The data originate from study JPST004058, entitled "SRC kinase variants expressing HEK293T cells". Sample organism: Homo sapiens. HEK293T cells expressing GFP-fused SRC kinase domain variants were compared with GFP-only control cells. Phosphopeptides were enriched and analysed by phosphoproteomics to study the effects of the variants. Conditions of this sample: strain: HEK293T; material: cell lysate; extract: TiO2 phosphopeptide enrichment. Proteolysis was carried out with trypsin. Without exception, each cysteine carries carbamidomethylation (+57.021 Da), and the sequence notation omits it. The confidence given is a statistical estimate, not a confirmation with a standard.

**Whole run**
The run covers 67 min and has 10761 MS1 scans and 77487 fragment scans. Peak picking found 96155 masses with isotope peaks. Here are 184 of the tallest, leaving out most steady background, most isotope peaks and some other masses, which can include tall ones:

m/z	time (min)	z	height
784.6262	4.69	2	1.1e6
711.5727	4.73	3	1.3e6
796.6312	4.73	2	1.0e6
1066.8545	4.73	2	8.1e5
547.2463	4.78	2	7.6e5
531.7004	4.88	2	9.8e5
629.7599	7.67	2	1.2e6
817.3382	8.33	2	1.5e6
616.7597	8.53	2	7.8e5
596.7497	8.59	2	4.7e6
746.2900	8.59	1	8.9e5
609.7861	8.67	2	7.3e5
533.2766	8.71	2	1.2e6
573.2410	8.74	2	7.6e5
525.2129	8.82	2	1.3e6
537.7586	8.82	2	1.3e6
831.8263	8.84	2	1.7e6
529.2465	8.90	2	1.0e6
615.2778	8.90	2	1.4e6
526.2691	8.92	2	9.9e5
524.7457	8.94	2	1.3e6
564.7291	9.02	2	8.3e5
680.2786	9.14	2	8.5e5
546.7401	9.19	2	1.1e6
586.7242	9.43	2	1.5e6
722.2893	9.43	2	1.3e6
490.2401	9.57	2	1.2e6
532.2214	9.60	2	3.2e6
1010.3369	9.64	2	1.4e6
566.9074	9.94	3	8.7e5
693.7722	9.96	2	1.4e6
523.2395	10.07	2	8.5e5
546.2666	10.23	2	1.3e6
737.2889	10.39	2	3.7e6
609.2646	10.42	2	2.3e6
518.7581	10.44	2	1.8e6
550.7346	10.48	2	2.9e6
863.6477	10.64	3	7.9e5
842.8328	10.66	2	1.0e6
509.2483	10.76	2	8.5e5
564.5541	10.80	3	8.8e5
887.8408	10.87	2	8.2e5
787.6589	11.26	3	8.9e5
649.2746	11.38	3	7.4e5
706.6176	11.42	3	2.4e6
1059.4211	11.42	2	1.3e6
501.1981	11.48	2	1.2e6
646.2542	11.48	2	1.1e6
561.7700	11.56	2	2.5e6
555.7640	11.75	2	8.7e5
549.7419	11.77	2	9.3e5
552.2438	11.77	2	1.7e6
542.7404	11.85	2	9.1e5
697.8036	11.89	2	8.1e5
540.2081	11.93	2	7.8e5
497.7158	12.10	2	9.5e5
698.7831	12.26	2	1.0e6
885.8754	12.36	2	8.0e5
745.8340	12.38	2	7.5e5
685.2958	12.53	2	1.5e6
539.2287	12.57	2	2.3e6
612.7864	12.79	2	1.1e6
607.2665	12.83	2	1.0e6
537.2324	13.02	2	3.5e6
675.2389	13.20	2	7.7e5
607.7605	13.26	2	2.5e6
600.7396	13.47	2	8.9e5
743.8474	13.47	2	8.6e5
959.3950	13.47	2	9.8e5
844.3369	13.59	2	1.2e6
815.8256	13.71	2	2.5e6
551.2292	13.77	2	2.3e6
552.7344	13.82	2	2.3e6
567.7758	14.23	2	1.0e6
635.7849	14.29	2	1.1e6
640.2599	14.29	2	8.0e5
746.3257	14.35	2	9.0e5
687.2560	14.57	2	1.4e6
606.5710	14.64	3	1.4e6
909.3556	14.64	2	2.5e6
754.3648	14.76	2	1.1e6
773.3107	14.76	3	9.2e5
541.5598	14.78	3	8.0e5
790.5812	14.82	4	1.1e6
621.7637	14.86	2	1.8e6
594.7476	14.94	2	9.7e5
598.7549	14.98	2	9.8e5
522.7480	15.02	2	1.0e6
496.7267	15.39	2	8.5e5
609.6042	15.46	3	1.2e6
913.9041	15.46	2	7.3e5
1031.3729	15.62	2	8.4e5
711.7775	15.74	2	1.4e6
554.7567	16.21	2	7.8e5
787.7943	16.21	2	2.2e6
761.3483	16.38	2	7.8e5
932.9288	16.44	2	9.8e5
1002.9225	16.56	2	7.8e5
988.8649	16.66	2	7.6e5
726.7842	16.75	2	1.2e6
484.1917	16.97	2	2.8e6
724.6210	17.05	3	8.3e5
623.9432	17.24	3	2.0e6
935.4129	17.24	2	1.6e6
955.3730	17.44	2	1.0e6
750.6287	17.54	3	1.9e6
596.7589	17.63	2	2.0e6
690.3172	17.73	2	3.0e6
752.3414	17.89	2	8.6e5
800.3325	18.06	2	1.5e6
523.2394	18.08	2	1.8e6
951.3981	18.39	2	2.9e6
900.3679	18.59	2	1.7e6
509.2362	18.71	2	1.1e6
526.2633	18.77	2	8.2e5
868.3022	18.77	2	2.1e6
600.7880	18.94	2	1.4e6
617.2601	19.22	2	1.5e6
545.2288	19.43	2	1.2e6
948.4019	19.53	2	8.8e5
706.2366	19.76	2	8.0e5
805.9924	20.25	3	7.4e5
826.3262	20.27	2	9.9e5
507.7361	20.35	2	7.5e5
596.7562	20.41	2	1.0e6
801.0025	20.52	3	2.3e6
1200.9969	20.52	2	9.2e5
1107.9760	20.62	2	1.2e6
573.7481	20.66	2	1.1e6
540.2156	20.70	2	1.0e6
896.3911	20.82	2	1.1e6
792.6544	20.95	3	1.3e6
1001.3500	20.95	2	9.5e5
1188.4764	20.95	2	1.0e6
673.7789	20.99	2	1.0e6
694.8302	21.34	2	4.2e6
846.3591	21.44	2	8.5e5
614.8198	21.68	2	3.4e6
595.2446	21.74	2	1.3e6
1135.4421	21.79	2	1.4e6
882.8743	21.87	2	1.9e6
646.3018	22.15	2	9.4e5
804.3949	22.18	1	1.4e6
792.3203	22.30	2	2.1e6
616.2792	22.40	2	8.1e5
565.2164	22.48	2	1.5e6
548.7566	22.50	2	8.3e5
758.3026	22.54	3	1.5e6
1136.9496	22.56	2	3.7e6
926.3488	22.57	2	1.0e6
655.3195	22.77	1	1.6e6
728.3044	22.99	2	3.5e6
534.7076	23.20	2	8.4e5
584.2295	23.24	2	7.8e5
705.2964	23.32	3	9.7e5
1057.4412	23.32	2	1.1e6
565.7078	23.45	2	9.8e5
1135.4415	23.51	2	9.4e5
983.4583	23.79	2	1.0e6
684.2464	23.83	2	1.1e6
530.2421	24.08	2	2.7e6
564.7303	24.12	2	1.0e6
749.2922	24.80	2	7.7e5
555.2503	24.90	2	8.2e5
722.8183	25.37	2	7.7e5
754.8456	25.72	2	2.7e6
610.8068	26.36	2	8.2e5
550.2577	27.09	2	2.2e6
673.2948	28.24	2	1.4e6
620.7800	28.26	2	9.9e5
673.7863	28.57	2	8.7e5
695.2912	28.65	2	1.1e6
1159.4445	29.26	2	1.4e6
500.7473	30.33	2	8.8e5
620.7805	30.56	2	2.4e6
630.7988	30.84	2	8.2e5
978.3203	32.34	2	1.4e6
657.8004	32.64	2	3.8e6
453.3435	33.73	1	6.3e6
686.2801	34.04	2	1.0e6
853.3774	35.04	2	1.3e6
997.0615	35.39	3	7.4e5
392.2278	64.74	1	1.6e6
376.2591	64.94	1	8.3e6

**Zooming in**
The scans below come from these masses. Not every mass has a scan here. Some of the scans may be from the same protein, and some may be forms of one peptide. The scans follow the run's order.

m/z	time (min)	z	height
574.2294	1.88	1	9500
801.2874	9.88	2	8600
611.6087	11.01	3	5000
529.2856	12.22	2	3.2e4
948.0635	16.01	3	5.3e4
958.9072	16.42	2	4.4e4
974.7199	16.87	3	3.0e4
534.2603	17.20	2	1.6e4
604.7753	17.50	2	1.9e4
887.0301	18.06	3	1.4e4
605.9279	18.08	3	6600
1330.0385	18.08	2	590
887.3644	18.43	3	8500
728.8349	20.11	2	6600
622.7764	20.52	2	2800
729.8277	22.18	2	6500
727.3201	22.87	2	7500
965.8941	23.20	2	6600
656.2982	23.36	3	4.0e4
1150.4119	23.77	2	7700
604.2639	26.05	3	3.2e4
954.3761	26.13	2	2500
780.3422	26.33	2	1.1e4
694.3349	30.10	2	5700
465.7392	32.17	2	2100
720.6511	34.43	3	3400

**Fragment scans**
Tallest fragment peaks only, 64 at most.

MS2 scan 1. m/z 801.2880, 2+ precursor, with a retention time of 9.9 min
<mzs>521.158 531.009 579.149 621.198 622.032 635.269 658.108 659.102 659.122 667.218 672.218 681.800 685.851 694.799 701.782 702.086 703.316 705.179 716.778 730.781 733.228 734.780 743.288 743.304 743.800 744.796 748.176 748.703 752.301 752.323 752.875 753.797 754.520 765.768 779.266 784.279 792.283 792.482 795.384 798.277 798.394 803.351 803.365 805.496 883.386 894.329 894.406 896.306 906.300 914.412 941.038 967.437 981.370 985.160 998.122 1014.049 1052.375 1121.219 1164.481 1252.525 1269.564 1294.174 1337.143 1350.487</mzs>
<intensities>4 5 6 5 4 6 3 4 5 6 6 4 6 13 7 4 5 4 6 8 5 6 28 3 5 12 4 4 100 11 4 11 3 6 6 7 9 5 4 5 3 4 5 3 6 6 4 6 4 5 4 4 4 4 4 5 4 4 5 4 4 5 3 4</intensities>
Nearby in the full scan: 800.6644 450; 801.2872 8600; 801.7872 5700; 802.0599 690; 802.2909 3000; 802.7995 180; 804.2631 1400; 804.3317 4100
Sequence: HNS(ph)TTSSTSS(ph)GGYR
Confidence: speculative
Alternative assignments: HNS(ph)TTSSTS(ph)SGGYR (speculative); HNST(ph)TSSTSS(ph)GGYR (speculative); HNSTT(ph)SSTSS(ph)GGYR (speculative)
Peak assignments for the leading candidate:
- 894.329: y(8)+
- 981.370: y(9)+ +S
- 621.198: b(5)+
- 896.306: b(8)+ +SST
- 883.386: y(9)-H3PO4+
- 667.218: y(12)-NH3++
- 1052.375: b(10)-H3PO4+
- 752.301: precursor-H3PO4++
- 792.283: precursor-H2O++

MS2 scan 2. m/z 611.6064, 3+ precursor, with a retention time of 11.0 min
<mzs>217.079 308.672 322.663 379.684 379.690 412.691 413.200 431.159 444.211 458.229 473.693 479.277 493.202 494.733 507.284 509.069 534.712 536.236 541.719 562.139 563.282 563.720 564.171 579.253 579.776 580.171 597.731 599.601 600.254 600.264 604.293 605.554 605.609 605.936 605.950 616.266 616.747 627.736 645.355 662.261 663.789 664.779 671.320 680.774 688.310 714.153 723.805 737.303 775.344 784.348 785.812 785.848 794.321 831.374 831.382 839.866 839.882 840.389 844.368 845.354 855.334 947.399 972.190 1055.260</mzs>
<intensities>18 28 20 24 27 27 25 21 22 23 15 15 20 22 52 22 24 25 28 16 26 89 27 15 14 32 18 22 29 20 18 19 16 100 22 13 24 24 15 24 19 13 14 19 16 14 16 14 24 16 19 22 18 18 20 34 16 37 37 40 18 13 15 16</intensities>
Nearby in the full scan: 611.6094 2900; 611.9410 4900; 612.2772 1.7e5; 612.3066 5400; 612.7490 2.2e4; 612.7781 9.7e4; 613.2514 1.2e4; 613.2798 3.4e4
Sequence: HQQLHNETY(ph)QNNVK
Confidence: firm
Peak assignments:
- 845.354: y(6)+
- 663.789: y(10)++
- 784.348: y(12)++ +QL
- 322.663: b(5)++
- 379.690: b(6)++ +N
- 444.211: b(7)++ +E
- 494.733: b(8)++ +T
- 737.303: b(11)++ +Y(ph)QN
- 794.321: b(12)++ +N
- 775.344: y(12)-H2O++
- 839.866: y(13)-NH3++
- 785.812: b(12)-NH3++
- 605.609: precursor-H2O+++
- 605.936: precursor-NH3+++
- 605.950: precursor-H2O+++ isotope

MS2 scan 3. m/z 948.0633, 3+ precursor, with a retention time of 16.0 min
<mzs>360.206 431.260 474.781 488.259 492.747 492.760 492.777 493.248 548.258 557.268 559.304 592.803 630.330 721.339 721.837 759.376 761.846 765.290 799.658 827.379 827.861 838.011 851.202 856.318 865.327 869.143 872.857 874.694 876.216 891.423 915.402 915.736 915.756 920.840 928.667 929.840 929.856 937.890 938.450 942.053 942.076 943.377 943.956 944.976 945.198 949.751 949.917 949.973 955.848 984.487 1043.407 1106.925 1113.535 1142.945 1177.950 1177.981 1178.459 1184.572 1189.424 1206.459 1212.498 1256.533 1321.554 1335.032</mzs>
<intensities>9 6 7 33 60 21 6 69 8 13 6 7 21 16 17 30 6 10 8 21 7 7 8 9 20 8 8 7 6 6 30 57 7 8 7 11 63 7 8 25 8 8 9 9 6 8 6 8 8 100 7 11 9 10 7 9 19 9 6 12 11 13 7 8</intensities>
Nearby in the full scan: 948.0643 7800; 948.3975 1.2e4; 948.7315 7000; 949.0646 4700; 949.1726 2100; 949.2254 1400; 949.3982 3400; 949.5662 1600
Sequence: TTESGS(ph)DSESKPDQEAEPQEAAGAQGR
Confidence: speculative
Alternative assignments: TTESGSDS(ph)ESKPDQEAEPQEAAGAQGR (speculative); TTES(ph)GSDSESKPDQEAEPQEAAGAQGR (speculative); TTESGSDSES(ph)KPDQEAEPQEAAGAQGR (speculative)
Peak assignments for the leading candidate:
- 360.206: y(3)+ +QGR
- 488.259: y(5)+ +GA
- 559.304: y(6)+ +A
- 630.330: y(7)+ +A
- 759.376: y(8)+ +E
- 984.487: y(10)+ +PQ
- 492.747: y(10)++
- 1113.535: y(11)+ +E
- 557.268: y(11)++
- 1184.572: y(12)+ +A
- 721.339: y(14)++ +QE
- 827.379: y(16)++ +PD
- 891.423: y(17)++ +K
- 1212.498: y(23)++
- 1189.424: b(11)+
- 765.290: b(14)++ +PDQ
- 865.327: b(16)++ +EA
- 929.840: b(17)++ +E
- 1106.925: b(20)++ +PQE
- 1177.950: b(22)++ +AA
- 1206.459: b(23)++ +G
- 548.258: y(11)-H2O++
- 856.318: b(16)-H2O++
- 920.840: b(17)-H2O++
- 915.402: precursor-H3PO4+++
- 942.053: precursor-H2O+++
- 493.248: y(10)++ isotope
- 721.837: y(14)++ isotope
- 915.736: precursor-H3PO4+++ isotope

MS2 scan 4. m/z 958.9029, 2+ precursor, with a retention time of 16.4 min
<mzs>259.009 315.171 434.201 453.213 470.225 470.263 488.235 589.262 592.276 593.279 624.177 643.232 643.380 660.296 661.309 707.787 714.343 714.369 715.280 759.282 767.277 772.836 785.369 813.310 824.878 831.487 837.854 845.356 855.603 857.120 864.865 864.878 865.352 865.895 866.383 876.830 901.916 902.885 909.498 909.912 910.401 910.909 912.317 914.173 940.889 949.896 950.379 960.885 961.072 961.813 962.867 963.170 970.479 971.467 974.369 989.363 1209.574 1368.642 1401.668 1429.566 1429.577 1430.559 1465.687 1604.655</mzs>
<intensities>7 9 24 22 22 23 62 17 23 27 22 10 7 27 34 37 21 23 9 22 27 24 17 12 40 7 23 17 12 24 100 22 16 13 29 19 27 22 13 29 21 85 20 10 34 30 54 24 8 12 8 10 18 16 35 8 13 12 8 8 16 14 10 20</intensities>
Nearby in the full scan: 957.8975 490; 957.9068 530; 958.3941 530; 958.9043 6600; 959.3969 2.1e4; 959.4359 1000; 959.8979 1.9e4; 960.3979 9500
Sequence: TSPTTPEASATNS(ph)PCTSK
Confidence: fair
Peak assignments:
- 592.276: y(5)+
- 759.282: y(6)+ +S(ph)
- 974.369: y(8)+ +TN
- 1429.566: y(13)+
- 715.280: y(13)++
- 864.865: y(16)++ +PTT
- 488.235: b(5)+
- 714.343: b(7)+ +PE
- 785.369: b(8)+ +A
- 661.309: y(6)-H3PO4+
- 470.225: b(5)-H2O+
- 909.912: precursor-H3PO4++
- 949.896: precursor-H2O++
- 950.379: precursor-NH3++
- 1430.559: y(13)+ isotope

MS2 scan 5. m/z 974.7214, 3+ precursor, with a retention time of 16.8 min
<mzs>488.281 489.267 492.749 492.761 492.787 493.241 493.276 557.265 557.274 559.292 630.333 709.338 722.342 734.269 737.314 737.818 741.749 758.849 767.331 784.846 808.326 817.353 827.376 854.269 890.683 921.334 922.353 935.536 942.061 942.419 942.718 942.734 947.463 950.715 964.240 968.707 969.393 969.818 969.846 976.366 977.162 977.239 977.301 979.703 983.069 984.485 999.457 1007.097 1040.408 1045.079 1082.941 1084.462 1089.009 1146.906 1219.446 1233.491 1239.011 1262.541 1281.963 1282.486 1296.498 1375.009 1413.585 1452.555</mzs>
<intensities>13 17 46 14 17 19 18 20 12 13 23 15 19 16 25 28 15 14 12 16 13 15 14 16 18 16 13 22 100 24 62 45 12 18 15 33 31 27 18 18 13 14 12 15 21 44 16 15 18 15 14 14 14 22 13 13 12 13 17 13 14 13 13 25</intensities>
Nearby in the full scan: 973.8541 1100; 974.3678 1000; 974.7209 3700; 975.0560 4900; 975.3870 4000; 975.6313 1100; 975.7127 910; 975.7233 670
Sequence: TTES(ph)GSDS(ph)ESKPDQEAEPQEAAGAQGR
Confidence: speculative
Alternative assignments: TTES(ph)GS(ph)DSESKPDQEAEPQEAAGAQGR (speculative); T(ph)TESGS(ph)DSESKPDQEAEPQEAAGAQGR (speculative); T(ph)TESGSDS(ph)ESKPDQEAEPQEAAGAQGR (speculative)
Peak assignments for the leading candidate:
- 559.292: y(6)+
- 630.333: y(7)+ +A
- 984.485: y(10)+ +PQE
- 492.749: y(10)++
- 557.265: y(11)++ +E
- 827.376: y(16)++
- 999.457: y(19)++ +ESK
- 1082.941: y(20)++ +S(ph)
- 969.818: b(17)++
- 1146.906: b(20)++ +PQE
- 1281.963: b(24)++
- 942.061: precursor-H3PO4+++
- 968.707: precursor-H2O+++

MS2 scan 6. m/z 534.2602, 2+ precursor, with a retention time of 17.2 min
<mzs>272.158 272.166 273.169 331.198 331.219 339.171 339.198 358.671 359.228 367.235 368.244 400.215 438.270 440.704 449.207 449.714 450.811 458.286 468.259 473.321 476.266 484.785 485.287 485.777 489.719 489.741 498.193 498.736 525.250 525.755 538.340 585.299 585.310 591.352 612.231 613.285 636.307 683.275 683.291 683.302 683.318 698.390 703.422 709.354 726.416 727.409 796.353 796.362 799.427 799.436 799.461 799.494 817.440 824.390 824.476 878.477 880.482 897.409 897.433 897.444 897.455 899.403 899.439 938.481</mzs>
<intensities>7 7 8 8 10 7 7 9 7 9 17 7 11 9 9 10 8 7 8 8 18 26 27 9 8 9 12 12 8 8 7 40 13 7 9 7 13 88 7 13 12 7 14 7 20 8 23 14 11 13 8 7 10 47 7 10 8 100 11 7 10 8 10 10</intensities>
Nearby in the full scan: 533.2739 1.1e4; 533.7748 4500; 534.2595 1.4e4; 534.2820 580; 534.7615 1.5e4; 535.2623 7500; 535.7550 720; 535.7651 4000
Sequence: AVTIANS(ph)PSK
Confidence: good
Peak assignments:
- 331.198: y(3)+ +PSK
- 498.193: y(4)+ +S(ph)
- 612.231: y(5)+ +N
- 683.275: y(6)+ +A
- 796.362: y(7)+ +I
- 897.409: y(8)+ +T
- 449.207: y(8)++
- 498.736: y(9)++ +V
- 272.158: b(3)+ +AVT
- 400.215: y(4)-H3PO4+
- 585.299: y(6)-H3PO4+
- 698.390: y(7)-H3PO4+
- 799.427: y(8)-H3PO4+
- 489.741: y(9)-H2O++
- 367.235: b(4)-H2O+
- 438.270: b(5)-H2O+
- 525.250: precursor-H2O++
- 525.755: precursor-NH3++

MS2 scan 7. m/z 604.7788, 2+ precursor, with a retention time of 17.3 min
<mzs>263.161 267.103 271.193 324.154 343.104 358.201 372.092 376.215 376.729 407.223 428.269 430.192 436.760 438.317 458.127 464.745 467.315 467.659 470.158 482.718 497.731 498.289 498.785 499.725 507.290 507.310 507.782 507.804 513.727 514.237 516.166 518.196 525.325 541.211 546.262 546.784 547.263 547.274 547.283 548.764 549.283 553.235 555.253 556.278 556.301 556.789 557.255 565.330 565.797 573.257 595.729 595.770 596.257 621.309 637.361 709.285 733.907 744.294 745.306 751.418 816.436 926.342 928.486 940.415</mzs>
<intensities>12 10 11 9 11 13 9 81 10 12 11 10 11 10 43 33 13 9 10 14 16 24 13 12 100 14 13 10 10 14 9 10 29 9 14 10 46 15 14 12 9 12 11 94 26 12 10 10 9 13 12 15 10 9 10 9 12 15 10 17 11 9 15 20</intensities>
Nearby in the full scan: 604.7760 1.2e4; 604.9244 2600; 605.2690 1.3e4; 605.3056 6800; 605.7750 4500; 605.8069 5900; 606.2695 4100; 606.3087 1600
Sequence: DVY(ph)PEPPRR
Confidence: firm
Peak assignments:
- 428.269: y(3)+ +PRR
- 525.325: y(4)+ +P
- 751.418: y(6)+ +PE
- 376.215: y(6)++
- 497.731: y(7)++ +Y(ph)
- 547.263: y(8)++ +V
- 458.127: b(3)+ +DVY(ph)
- 595.770: precursor-H2O++
- 596.257: precursor-NH3++
- 324.154: PEP internal

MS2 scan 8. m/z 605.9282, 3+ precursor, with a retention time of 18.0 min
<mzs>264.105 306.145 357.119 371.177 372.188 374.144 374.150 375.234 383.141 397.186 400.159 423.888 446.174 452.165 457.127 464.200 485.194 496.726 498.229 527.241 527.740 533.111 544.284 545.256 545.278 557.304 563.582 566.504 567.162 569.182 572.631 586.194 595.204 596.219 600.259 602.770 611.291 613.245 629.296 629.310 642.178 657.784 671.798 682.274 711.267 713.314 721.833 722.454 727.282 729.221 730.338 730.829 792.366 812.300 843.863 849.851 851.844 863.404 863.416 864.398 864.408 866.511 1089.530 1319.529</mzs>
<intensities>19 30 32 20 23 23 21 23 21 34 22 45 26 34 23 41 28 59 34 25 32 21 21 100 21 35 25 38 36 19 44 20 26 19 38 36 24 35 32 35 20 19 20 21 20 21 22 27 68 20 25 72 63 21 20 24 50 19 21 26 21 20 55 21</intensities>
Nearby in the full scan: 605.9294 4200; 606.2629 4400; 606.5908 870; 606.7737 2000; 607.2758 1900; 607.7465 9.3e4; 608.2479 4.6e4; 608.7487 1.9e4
Sequence: IY(ph)QQNPEAYSHTER
Confidence: firm
Peak assignments:
- 629.296: y(5)+
- 792.366: y(6)+ +Y
- 863.404: y(7)+ +A
- 496.726: y(8)++ +E
- 545.256: y(9)++ +P
- 730.338: y(12)++ +QQN
- 851.844: y(13)++ +Y(ph)
- 357.119: b(2)+ +IY(ph)
- 613.245: b(4)+ +QQ
- 727.282: b(5)+ +N
- 611.291: y(5)-H2O+
- 306.145: y(5)-H2O++
- 657.784: y(11)-NH3++
- 596.219: b(4)-NH3+
- 600.259: precursor-NH3+++

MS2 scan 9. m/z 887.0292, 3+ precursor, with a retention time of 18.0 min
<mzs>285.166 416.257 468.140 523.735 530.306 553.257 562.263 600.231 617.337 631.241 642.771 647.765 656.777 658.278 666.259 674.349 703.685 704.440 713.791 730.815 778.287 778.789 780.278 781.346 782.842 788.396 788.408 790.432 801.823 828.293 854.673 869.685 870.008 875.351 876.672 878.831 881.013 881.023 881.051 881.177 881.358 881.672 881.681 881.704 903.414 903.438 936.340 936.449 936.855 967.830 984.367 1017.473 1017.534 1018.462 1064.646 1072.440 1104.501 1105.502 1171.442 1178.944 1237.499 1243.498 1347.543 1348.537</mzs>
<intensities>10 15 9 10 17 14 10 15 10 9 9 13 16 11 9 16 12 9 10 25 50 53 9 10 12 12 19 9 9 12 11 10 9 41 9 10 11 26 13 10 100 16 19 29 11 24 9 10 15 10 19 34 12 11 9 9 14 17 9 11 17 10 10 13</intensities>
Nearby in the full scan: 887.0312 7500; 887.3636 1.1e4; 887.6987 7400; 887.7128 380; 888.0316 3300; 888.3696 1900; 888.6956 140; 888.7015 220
Sequence: NASEDNHSENTLY(ph)SNDNGSNLQR
Confidence: firm
Peak assignments:
- 416.257: y(3)+ +LQR
- 530.306: y(4)+ +N
- 617.337: y(5)+ +S
- 674.349: y(6)+ +G
- 788.396: y(7)+ +N
- 903.438: y(8)+ +D
- 1017.473: y(9)+ +N
- 1104.501: y(10)+ +S
- 1347.543: y(11)+ +Y(ph)
- 730.815: y(12)++ +L
- 781.346: y(13)++ +T
- 1237.499: y(21)++
- 631.241: b(6)+
- 984.367: b(9)+ +HSE
- 600.231: b(11)++ +NT
- 656.777: b(12)++ +L
- 778.287: b(13)++ +Y(ph)
- 878.831: b(15)++ +SN
- 936.340: b(16)++ +D
- 1178.944: b(21)++
- 285.166: y(2)-H2O+
- 647.765: b(12)-H2O++
- 881.023: precursor-H2O+++
- 881.358: precursor-NH3+++
- 778.789: b(13)++ isotope
- 1105.502: y(10)+ isotope
- 1348.537: y(11)+ isotope

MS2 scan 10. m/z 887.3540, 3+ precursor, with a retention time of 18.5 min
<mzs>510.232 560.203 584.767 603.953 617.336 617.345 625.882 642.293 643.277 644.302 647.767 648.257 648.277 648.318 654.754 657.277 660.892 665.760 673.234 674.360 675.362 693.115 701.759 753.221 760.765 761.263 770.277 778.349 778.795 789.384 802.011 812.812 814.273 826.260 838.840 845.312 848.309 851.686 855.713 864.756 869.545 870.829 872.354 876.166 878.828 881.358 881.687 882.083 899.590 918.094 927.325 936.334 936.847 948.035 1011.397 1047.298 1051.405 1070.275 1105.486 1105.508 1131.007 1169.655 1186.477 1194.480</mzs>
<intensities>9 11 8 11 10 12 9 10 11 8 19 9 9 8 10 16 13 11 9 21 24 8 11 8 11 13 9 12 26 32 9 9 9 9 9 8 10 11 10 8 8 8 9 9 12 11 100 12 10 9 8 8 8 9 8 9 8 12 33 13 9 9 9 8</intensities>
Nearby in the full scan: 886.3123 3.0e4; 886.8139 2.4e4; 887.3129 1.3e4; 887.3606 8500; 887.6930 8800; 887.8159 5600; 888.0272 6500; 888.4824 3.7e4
Against scan 9, the neutral mass is about 0.97 Da heavier. Recurring here: scan 9's b(15)++, b(16)++, y(5)+ and y(6)+. Moved by the same mass: scan 9's y(7)+ to 789.384.
Sequence: NASEDNHSENTLYS(ph)NDN(deam)GSNLQR
Confidence: tentative
Peak assignments:
- 617.336: y(5)+
- 674.360: y(6)+ +G
- 789.384: y(7)+ +N(deam)
- 838.840: y(14)++
- 1194.480: y(20)++
- 878.828: b(15)++
- 936.334: b(16)++ +D
- 665.760: y(11)-H2O++
- 647.767: b(12)-H2O++
- 648.257: b(12)-NH3++
- 812.812: b(14)-H2O++
- 927.325: b(16)-H2O++
- 881.358: precursor-H2O+++
- 881.687: precursor-NH3+++

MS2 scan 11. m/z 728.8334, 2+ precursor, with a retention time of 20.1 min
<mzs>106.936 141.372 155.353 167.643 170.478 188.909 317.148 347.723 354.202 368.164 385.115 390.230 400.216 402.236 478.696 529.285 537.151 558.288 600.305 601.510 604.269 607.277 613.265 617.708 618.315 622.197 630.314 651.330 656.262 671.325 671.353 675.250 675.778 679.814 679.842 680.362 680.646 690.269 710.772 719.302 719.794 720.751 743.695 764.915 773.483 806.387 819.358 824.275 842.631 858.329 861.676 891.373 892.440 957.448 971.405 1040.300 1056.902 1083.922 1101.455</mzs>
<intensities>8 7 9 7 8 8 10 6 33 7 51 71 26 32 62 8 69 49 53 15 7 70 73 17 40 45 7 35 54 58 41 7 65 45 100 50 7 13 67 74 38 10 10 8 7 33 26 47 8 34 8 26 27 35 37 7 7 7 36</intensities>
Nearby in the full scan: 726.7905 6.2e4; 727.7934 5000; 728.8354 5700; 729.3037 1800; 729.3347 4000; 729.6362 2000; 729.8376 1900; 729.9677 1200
Sequence: DKIELDSSS(ph)PASK
Confidence: fair
Alternative assignments: DKIELDSS(ph)SPASK (speculative); DKIELDS(ph)SSPASK (speculative)
Peak assignments for the leading candidate:
- 402.236: y(4)+
- 656.262: y(6)+ +SS(ph)
- 858.329: y(8)+ +DS
- 971.405: y(9)+ +L
- 607.277: y(11)++ +IE
- 671.325: y(12)++ +K
- 558.288: y(6)-H3PO4+
- 957.448: b(9)-H3PO4+
- 679.842: precursor-H3PO4++

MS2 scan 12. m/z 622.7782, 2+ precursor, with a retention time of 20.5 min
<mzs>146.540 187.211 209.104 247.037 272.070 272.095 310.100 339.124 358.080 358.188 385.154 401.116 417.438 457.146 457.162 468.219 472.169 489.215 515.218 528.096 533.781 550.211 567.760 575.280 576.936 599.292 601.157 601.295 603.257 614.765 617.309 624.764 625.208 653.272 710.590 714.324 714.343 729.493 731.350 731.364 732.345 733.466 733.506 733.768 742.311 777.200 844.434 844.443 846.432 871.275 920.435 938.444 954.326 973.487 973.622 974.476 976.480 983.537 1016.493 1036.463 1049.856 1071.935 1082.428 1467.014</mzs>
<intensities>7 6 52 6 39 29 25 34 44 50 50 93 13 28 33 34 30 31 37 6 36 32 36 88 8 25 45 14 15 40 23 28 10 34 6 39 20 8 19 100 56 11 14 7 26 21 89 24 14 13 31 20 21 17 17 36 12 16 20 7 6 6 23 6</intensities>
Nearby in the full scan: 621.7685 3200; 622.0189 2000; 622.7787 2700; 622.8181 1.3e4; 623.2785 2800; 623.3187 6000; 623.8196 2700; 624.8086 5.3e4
Sequence: (pyro)-QCEINY(ph)VKK
Confidence: good
Peak assignments:
- 617.309: y(4)+
- 731.350: y(5)+ +N
- 844.434: y(6)+ +I
- 973.487: y(7)+ +E
- 272.070: b(2)+ +(pyro)-QC
- 401.116: b(3)+ +E
- 871.275: b(6)+ +INY(ph)
- 714.324: y(5)-NH3+

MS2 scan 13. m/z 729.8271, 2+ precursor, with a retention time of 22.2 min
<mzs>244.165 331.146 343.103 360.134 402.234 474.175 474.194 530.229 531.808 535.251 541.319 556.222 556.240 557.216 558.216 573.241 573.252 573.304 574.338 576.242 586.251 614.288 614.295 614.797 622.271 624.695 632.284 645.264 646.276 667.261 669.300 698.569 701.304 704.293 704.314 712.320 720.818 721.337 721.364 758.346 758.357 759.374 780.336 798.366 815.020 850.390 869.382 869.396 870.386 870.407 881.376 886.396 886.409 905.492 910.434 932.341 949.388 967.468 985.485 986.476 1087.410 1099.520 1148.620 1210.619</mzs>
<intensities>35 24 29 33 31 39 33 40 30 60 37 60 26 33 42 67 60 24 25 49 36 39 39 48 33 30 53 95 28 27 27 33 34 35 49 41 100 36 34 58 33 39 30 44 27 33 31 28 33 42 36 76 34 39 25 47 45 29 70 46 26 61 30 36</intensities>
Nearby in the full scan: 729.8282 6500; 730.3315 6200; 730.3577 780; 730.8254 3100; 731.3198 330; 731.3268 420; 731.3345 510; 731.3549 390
Sequence: CAQNVQLY(ph)GTPK
Confidence: firm
Peak assignments:
- 244.165: y(2)+ +PK
- 402.234: y(4)+ +GT
- 645.264: y(5)+ +Y(ph)
- 758.346: y(6)+ +L
- 886.409: y(7)+ +Q
- 985.485: y(8)+ +V
- 1099.520: y(9)+ +N
- 614.295: y(10)++ +Q
- 360.134: b(3)+ +CAQ
- 474.175: b(4)+ +N
- 573.241: b(5)+ +V
- 701.304: b(6)+ +Q
- 869.382: y(7)-NH3+
- 967.468: y(8)-H2O+
- 343.103: b(3)-NH3+
- 556.222: b(5)-NH3+
- 720.818: precursor-H2O++
- 614.797: y(10)++ isotope
- 870.386: y(7)-NH3+ isotope

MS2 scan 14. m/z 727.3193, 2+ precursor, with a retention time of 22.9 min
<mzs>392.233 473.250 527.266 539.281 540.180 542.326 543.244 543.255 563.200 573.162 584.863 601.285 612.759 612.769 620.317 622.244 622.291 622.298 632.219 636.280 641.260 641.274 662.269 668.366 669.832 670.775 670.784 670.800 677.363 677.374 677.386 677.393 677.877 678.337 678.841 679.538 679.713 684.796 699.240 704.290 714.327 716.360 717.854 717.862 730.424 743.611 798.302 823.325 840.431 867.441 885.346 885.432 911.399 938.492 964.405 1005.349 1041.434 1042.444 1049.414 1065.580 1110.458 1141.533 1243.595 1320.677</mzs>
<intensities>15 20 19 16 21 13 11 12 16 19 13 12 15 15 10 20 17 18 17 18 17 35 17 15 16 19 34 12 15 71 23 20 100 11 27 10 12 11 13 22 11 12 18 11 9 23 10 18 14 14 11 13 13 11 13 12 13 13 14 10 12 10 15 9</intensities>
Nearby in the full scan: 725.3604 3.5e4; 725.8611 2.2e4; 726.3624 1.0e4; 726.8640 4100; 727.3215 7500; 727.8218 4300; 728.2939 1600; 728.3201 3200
Sequence: LPDSGVY(ph)VCHAR
Confidence: good
Peak assignments:
- 543.244: y(4)+
- 885.346: y(6)+ +Y(ph)V
- 1041.434: y(8)+ +GV
- 622.244: y(10)++ +DS
- 670.775: y(11)++ +P
- 911.399: b(8)+
- 1110.458: y(9)-H2O+
- 662.269: y(11)-NH3++
- 678.337: precursor-H3PO4++
- 1042.444: y(8)+ isotope

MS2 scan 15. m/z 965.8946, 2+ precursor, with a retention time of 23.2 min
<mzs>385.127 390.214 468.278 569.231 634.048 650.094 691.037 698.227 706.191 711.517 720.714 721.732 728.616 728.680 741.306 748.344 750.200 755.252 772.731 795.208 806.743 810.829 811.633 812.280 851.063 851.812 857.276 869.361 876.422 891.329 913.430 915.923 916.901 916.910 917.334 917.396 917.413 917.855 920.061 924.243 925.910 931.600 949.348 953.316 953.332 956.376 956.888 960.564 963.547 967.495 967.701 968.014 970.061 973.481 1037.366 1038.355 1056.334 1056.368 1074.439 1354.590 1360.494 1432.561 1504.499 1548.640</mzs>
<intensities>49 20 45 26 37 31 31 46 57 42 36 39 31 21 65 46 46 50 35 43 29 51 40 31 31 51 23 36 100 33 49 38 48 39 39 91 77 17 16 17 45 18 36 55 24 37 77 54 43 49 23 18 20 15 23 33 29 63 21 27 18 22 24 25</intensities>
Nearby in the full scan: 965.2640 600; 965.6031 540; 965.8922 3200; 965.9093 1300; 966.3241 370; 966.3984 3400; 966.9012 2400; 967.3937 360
Sequence: HCSTY(ph)QPTPPLSPAS(ph)K
Confidence: tentative
Alternative assignments: HCSTY(ph)QPTPPLS(ph)PASK (speculative)
Peak assignments for the leading candidate:
- 569.231: y(5)+
- 876.422: y(8)+ +PPL
- 385.127: b(3)+ +HCS
- 857.276: b(6)+ +TY(ph)Q
- 1037.366: b(8)-H2O+
- 1038.355: b(8)-NH3+
- 1432.561: b(12)-NH3+
- 916.910: precursor-H3PO4++
- 956.888: precursor-H2O++
- 917.413: precursor-H3PO4++ isotope

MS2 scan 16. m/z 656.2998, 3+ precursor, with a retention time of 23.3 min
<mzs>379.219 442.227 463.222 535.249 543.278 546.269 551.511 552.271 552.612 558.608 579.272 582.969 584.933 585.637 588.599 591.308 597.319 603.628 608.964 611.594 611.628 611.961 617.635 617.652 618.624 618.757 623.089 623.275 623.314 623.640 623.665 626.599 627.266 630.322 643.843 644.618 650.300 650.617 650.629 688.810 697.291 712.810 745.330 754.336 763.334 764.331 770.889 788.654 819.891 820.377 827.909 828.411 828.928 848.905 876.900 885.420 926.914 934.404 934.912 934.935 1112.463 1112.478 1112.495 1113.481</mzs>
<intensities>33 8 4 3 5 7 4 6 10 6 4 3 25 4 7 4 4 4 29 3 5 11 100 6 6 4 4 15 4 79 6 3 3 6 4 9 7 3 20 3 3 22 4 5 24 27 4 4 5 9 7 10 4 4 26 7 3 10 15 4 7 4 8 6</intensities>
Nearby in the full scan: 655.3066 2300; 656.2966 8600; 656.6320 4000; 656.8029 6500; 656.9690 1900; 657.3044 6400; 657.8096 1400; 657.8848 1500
Sequence: VDNLTY(ph)RTS(ph)PDTLRR
Confidence: fair
Alternative assignments: VDNLTYRT(ph)S(ph)PDTLRR (speculative); VDNLTY(ph)RT(ph)SPDTLRR (speculative)
Peak assignments for the leading candidate:
- 379.219: y(6)++
- 712.810: y(10)++
- 763.334: y(11)++ +T
- 876.900: y(13)++ +NL
- 584.933: y(13)+++
- 934.404: y(14)++ +D
- 623.275: y(14)+++
- 442.227: b(4)+
- 543.278: b(5)+ +T
- 754.336: y(11)-H2O++
- 770.889: y(12)-H3PO4++
- 827.909: y(13)-H3PO4++
- 885.420: y(14)-H3PO4++
- 1112.478: b(9)-H3PO4+
- 623.640: precursor-H3PO4+++
- 650.300: precursor-H2O+++
- 650.617: precursor-NH3+++
- 828.411: y(13)-H3PO4++ isotope
- 934.912: y(14)++ isotope

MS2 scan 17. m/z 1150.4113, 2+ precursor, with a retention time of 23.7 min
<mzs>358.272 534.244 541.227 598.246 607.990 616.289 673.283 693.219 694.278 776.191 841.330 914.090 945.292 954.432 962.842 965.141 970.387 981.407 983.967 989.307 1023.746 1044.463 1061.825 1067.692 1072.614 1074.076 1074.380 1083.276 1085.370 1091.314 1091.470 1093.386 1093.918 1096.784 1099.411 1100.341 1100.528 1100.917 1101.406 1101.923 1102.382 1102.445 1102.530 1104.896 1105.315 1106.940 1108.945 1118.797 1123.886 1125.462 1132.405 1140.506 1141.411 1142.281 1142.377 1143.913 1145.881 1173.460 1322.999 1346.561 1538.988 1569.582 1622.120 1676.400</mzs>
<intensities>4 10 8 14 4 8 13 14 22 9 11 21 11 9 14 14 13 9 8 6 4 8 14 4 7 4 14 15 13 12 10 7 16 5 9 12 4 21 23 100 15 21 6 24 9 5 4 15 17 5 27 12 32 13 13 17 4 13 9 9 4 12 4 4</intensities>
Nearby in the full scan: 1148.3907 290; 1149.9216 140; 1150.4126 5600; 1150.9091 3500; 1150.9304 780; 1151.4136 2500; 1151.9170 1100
Sequence: GSDSSLS(ph)GNSDGGEEFCEEEK
Confidence: speculative
Alternative assignments: GSDSSLSGNS(ph)DGGEEFCEEEK (speculative); GSDSS(ph)LSGNSDGGEEFCEEEK (speculative); GSDS(ph)SLSGNSDGGEEFCEEEK (speculative)
Peak assignments for the leading candidate:
- 534.244: y(4)+
- 694.278: y(5)+ +C
- 841.330: y(6)+ +F
- 970.387: y(7)+ +E
- 1099.411: y(8)+ +E
- 598.246: y(10)-H2O++
- 1569.582: y(14)-NH3+
- 673.283: b(8)-H3PO4+
- 1101.406: precursor-H3PO4++
- 1141.411: precursor-H2O++

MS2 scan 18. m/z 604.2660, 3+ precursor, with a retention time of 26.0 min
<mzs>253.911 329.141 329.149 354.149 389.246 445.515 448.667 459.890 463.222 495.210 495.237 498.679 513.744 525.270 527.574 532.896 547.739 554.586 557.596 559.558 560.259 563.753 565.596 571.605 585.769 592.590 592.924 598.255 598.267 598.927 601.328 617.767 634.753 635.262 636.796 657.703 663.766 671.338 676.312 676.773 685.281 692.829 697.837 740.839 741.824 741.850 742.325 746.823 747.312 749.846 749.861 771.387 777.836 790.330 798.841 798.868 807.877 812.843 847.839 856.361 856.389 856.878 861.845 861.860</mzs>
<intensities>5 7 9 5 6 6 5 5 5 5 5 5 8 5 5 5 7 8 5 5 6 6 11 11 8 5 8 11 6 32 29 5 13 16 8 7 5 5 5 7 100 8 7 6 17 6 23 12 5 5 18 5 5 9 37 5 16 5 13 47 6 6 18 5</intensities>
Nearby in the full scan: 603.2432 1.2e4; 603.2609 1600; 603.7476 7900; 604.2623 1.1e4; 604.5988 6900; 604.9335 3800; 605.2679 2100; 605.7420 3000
Sequence: VDNLTY(ph)RTS(ph)PDTLR
Confidence: fair
Alternative assignments: VDNLTYRT(ph)S(ph)PDTLR (speculative); VDNLTY(ph)RT(ph)SPDTLR (speculative)
Peak assignments for the leading candidate:
- 389.246: y(3)+ +TLR
- 601.328: y(5)+ +PD
- 634.753: y(9)++
- 685.281: y(10)++ +T
- 741.824: y(11)++ +L
- 798.841: y(12)++ +N
- 532.896: y(12)+++
- 856.361: y(13)++ +D
- 329.149: b(3)+ +VDN
- 771.387: y(7)-H3PO4+
- 585.769: y(9)-H3PO4++
- 676.773: y(10)-NH3++
- 692.829: y(11)-H3PO4++
- 749.861: y(12)-H3PO4++
- 790.330: y(12)-NH3++
- 847.839: y(13)-NH3++
- 525.270: b(5)-H2O+
- 571.605: precursor-H3PO4+++
- 598.255: precursor-H2O+++
- 742.325: y(11)++ isotope

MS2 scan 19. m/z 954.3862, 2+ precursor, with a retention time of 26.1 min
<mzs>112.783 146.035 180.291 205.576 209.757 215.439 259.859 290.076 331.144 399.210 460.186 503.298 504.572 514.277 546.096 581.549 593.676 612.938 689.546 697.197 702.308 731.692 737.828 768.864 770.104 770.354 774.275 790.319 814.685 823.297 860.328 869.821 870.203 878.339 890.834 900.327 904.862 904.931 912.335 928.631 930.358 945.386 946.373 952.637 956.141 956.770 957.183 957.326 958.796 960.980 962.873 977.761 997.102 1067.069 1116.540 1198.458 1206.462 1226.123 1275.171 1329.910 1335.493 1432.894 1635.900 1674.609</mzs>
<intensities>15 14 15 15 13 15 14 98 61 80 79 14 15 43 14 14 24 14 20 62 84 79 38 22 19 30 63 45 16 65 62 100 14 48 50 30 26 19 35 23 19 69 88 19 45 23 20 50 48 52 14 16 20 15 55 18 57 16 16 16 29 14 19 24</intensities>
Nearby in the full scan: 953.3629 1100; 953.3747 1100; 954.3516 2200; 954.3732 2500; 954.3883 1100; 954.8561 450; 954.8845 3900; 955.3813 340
Sequence: GICELENY(ph)HYGEESK
Confidence: fair
Alternative assignments: GICELENYHY(ph)GEESK (speculative)
Peak assignments for the leading candidate:
- 1206.462: y(9)+
- 1335.493: y(10)+ +E
- 331.144: b(3)+ +GIC
- 460.186: b(4)+ +E
- 702.308: b(6)+ +LE
- 1674.609: b(13)+
- 860.328: y(13)-H2O++
- 945.386: precursor-H2O++

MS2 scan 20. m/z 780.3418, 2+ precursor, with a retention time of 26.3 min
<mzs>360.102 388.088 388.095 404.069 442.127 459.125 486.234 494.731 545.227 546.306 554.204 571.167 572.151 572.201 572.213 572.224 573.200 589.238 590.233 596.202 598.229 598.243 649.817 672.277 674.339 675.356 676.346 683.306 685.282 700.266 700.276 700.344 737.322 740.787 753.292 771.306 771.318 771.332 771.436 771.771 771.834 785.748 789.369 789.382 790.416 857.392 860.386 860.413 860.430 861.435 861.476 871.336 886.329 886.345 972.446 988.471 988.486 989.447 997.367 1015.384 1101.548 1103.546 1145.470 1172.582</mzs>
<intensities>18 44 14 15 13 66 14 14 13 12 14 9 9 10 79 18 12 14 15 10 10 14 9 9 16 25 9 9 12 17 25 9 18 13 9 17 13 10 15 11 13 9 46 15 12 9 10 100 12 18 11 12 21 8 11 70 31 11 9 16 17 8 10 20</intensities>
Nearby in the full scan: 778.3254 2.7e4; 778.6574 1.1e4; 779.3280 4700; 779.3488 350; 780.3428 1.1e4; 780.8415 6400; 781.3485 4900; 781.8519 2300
Sequence: SGY(ph)AIQADEEQLR
Confidence: firm
Peak assignments:
- 674.339: y(5)+
- 789.369: y(6)+ +D
- 860.413: y(7)+ +A
- 988.471: y(8)+ +Q
- 494.731: y(8)++
- 1101.548: y(9)+ +I
- 1172.582: y(10)+ +A
- 388.088: b(3)+ +SGY(ph)
- 459.125: b(4)+ +A
- 572.213: b(5)+ +I
- 700.266: b(6)+ +Q
- 771.306: b(7)+ +A
- 886.329: b(8)+ +D
- 1015.384: b(9)+ +E
- 554.204: b(5)-H2O+
- 753.292: b(7)-H2O+
- 997.367: b(9)-H2O+
- 771.332: precursor-H2O++
- 771.834: precursor-NH3++

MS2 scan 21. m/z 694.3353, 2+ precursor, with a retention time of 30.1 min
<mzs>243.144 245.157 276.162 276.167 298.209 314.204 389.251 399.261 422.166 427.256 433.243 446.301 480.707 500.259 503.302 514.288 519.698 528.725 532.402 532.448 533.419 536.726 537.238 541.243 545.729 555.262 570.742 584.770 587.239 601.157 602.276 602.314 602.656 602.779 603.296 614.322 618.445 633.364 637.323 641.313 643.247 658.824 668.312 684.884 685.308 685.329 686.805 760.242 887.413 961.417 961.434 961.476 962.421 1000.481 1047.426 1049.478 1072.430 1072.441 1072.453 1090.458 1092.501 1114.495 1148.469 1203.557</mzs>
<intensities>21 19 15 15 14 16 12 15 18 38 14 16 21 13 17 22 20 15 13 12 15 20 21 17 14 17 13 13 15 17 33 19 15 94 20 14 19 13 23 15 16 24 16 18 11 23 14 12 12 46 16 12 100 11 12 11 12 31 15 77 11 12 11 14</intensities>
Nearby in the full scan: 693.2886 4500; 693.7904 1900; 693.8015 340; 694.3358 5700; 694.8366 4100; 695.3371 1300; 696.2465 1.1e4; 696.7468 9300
Sequence: ALIESY(ph)QNLTR
Confidence: firm
Peak assignments:
- 276.167: y(2)+ +TR
- 389.251: y(3)+ +L
- 961.417: y(7)+
- 1090.458: y(8)+ +E
- 545.729: y(8)++
- 602.276: y(9)++ +I
- 658.824: y(10)++ +L
- 427.256: b(4)+
- 514.288: b(5)+ +S
- 614.322: y(5)-NH3+
- 1072.441: y(8)-H2O+
- 536.726: y(8)-H2O++
- 399.261: a(4)+
- 685.329: precursor-H2O++

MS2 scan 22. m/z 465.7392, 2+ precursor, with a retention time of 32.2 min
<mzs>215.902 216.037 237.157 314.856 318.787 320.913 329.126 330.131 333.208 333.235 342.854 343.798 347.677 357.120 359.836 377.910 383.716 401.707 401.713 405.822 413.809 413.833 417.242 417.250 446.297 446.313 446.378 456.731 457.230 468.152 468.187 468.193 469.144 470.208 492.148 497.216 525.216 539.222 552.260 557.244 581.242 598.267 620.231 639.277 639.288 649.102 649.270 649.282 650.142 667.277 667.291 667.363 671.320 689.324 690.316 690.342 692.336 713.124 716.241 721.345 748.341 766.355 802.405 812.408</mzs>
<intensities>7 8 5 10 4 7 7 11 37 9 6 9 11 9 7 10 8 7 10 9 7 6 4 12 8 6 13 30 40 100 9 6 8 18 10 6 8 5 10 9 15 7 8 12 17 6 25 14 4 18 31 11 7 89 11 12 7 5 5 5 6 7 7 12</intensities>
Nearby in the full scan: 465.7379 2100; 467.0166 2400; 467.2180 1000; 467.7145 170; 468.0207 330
Sequence: QLY(ph)LSVK
Confidence: firm
Peak assignments:
- 333.208: y(3)+ +SVK
- 446.297: y(4)+ +L
- 689.324: y(5)+ +Y(ph)
- 802.405: y(6)+ +L
- 401.707: y(6)++
- 598.267: b(4)+
- 671.320: y(5)-H2O+
- 468.152: b(3)-NH3+
- 581.242: b(4)-NH3+
- 667.291: b(5)-H2O+
- 766.355: b(6)-H2O+
- 456.731: precursor-H2O++
- 457.230: precursor-NH3++
- 329.126: LY(ph)-CO internal
- 357.120: LY(ph) internal

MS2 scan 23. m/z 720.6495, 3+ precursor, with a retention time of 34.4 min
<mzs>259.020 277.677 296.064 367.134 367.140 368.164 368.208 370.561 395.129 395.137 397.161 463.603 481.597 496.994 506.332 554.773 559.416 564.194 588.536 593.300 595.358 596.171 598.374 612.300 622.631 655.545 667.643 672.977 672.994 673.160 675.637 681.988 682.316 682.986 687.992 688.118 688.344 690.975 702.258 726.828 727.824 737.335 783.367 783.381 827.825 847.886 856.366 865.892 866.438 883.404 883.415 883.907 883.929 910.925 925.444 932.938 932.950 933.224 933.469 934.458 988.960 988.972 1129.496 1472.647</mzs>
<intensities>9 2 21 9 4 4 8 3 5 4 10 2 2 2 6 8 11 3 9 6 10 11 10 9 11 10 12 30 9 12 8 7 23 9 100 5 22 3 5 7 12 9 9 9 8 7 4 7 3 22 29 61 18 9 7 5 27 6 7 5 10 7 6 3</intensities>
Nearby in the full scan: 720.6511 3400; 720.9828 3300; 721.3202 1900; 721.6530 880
Sequence: S(ph)QVAELNDDDKDDEIVFK
Confidence: good
Peak assignments:
- 506.332: y(4)+
- 554.773: y(9)++
- 612.300: y(10)++ +D
- 726.828: y(12)++ +ND
- 783.367: y(13)++ +L
- 847.886: y(14)++ +E
- 883.415: y(15)++ +A
- 932.950: y(16)++ +V
- 296.064: b(2)+ +S(ph)Q
- 395.129: b(3)+ +V
- 827.825: b(14)++
- 367.140: a(3)+
- 687.992: precursor-H3PO4+++

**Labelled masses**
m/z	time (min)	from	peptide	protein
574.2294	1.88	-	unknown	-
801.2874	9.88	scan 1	HNS(ph)TTSSTSS(ph)GGYR (only a guess)	ABI1, if the peptide is right
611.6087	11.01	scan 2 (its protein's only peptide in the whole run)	HQQLHNETY(ph)QNNVK	ZNF770 (rests on one peptide)
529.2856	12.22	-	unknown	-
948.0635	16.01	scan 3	TTESGS(ph)DSESKPDQEAEPQEAAGAQGR (only a guess)	EPB41L3, if the peptide is right
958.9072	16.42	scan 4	TSPTTPEASATNS(ph)PCTSK (uncertain)	CHD3, if the peptide is right
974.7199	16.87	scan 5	TTES(ph)GSDS(ph)ESKPDQEAEPQEAAGAQGR (only a guess)	EPB41L3, if the peptide is right
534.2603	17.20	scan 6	AVTIANS(ph)PSK	SRFBP1
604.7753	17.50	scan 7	DVY(ph)PEPPRR	NDUFB10
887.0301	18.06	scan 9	NASEDNHSENTLY(ph)SNDNGSNLQR	SRFBP1
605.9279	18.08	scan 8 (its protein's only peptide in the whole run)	IY(ph)QQNPEAYSHTER	XYLB (rests on one peptide)
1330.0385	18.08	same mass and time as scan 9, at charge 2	NASEDNHSENTLY(ph)SNDNGSNLQR	SRFBP1
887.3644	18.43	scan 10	NASEDNHSENTLYS(ph)NDN(deam)GSNLQR (uncertain)	SRFBP1, if the peptide is right
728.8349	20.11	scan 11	DKIELDSSS(ph)PASK (site uncertain)	CINP
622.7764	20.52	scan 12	(pyro)-QCEINY(ph)VKK	FRG1
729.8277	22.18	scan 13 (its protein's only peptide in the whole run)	CAQNVQLY(ph)GTPK	FAM76A (rests on one peptide)
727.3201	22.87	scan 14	LPDSGVY(ph)VCHAR	OBSL1
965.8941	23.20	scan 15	HCSTY(ph)QPTPPLSPAS(ph)K (site uncertain)	SENP6
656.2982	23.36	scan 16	VDNLTY(ph)RTS(ph)PDTLRR (site uncertain)	SRSF2
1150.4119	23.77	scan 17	GSDSSLS(ph)GNSDGGEEFCEEEK (site uncertain)	SRFBP1
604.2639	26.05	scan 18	VDNLTY(ph)RTS(ph)PDTLR (site uncertain)	SRSF2
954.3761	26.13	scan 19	GICELENY(ph)HYGEESK (site uncertain)	CINP
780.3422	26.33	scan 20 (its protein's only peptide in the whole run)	SGY(ph)AIQADEEQLR	NUP54 (rests on one peptide)
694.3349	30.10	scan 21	ALIESY(ph)QNLTR	ABI1
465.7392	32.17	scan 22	QLY(ph)LSVK	EHMT2
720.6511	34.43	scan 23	S(ph)QVAELNDDDKDDEIVFK	NIFK

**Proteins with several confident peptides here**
- Scans 6, 9 and 17: 3 peptides of Serum response factor-binding protein 1 (SRFBP1, Q8NEF9). These scans cover residues 138-160, 197-206 and 238-258 of its 429 residues. Scan 10 may belong here too.
- Scans 11 and 19: 2 peptides of Cyclin-dependent kinase 2-interacting protein (CINP, Q9BW66). These scans cover residues 62-74 and 118-132 of its 212 residues.
- Scans 16 and 18: 2 peptides of Serine/arginine-rich splicing factor 2 (SRSF2, Q01130). These scans cover residues 18-32 of its 221 residues.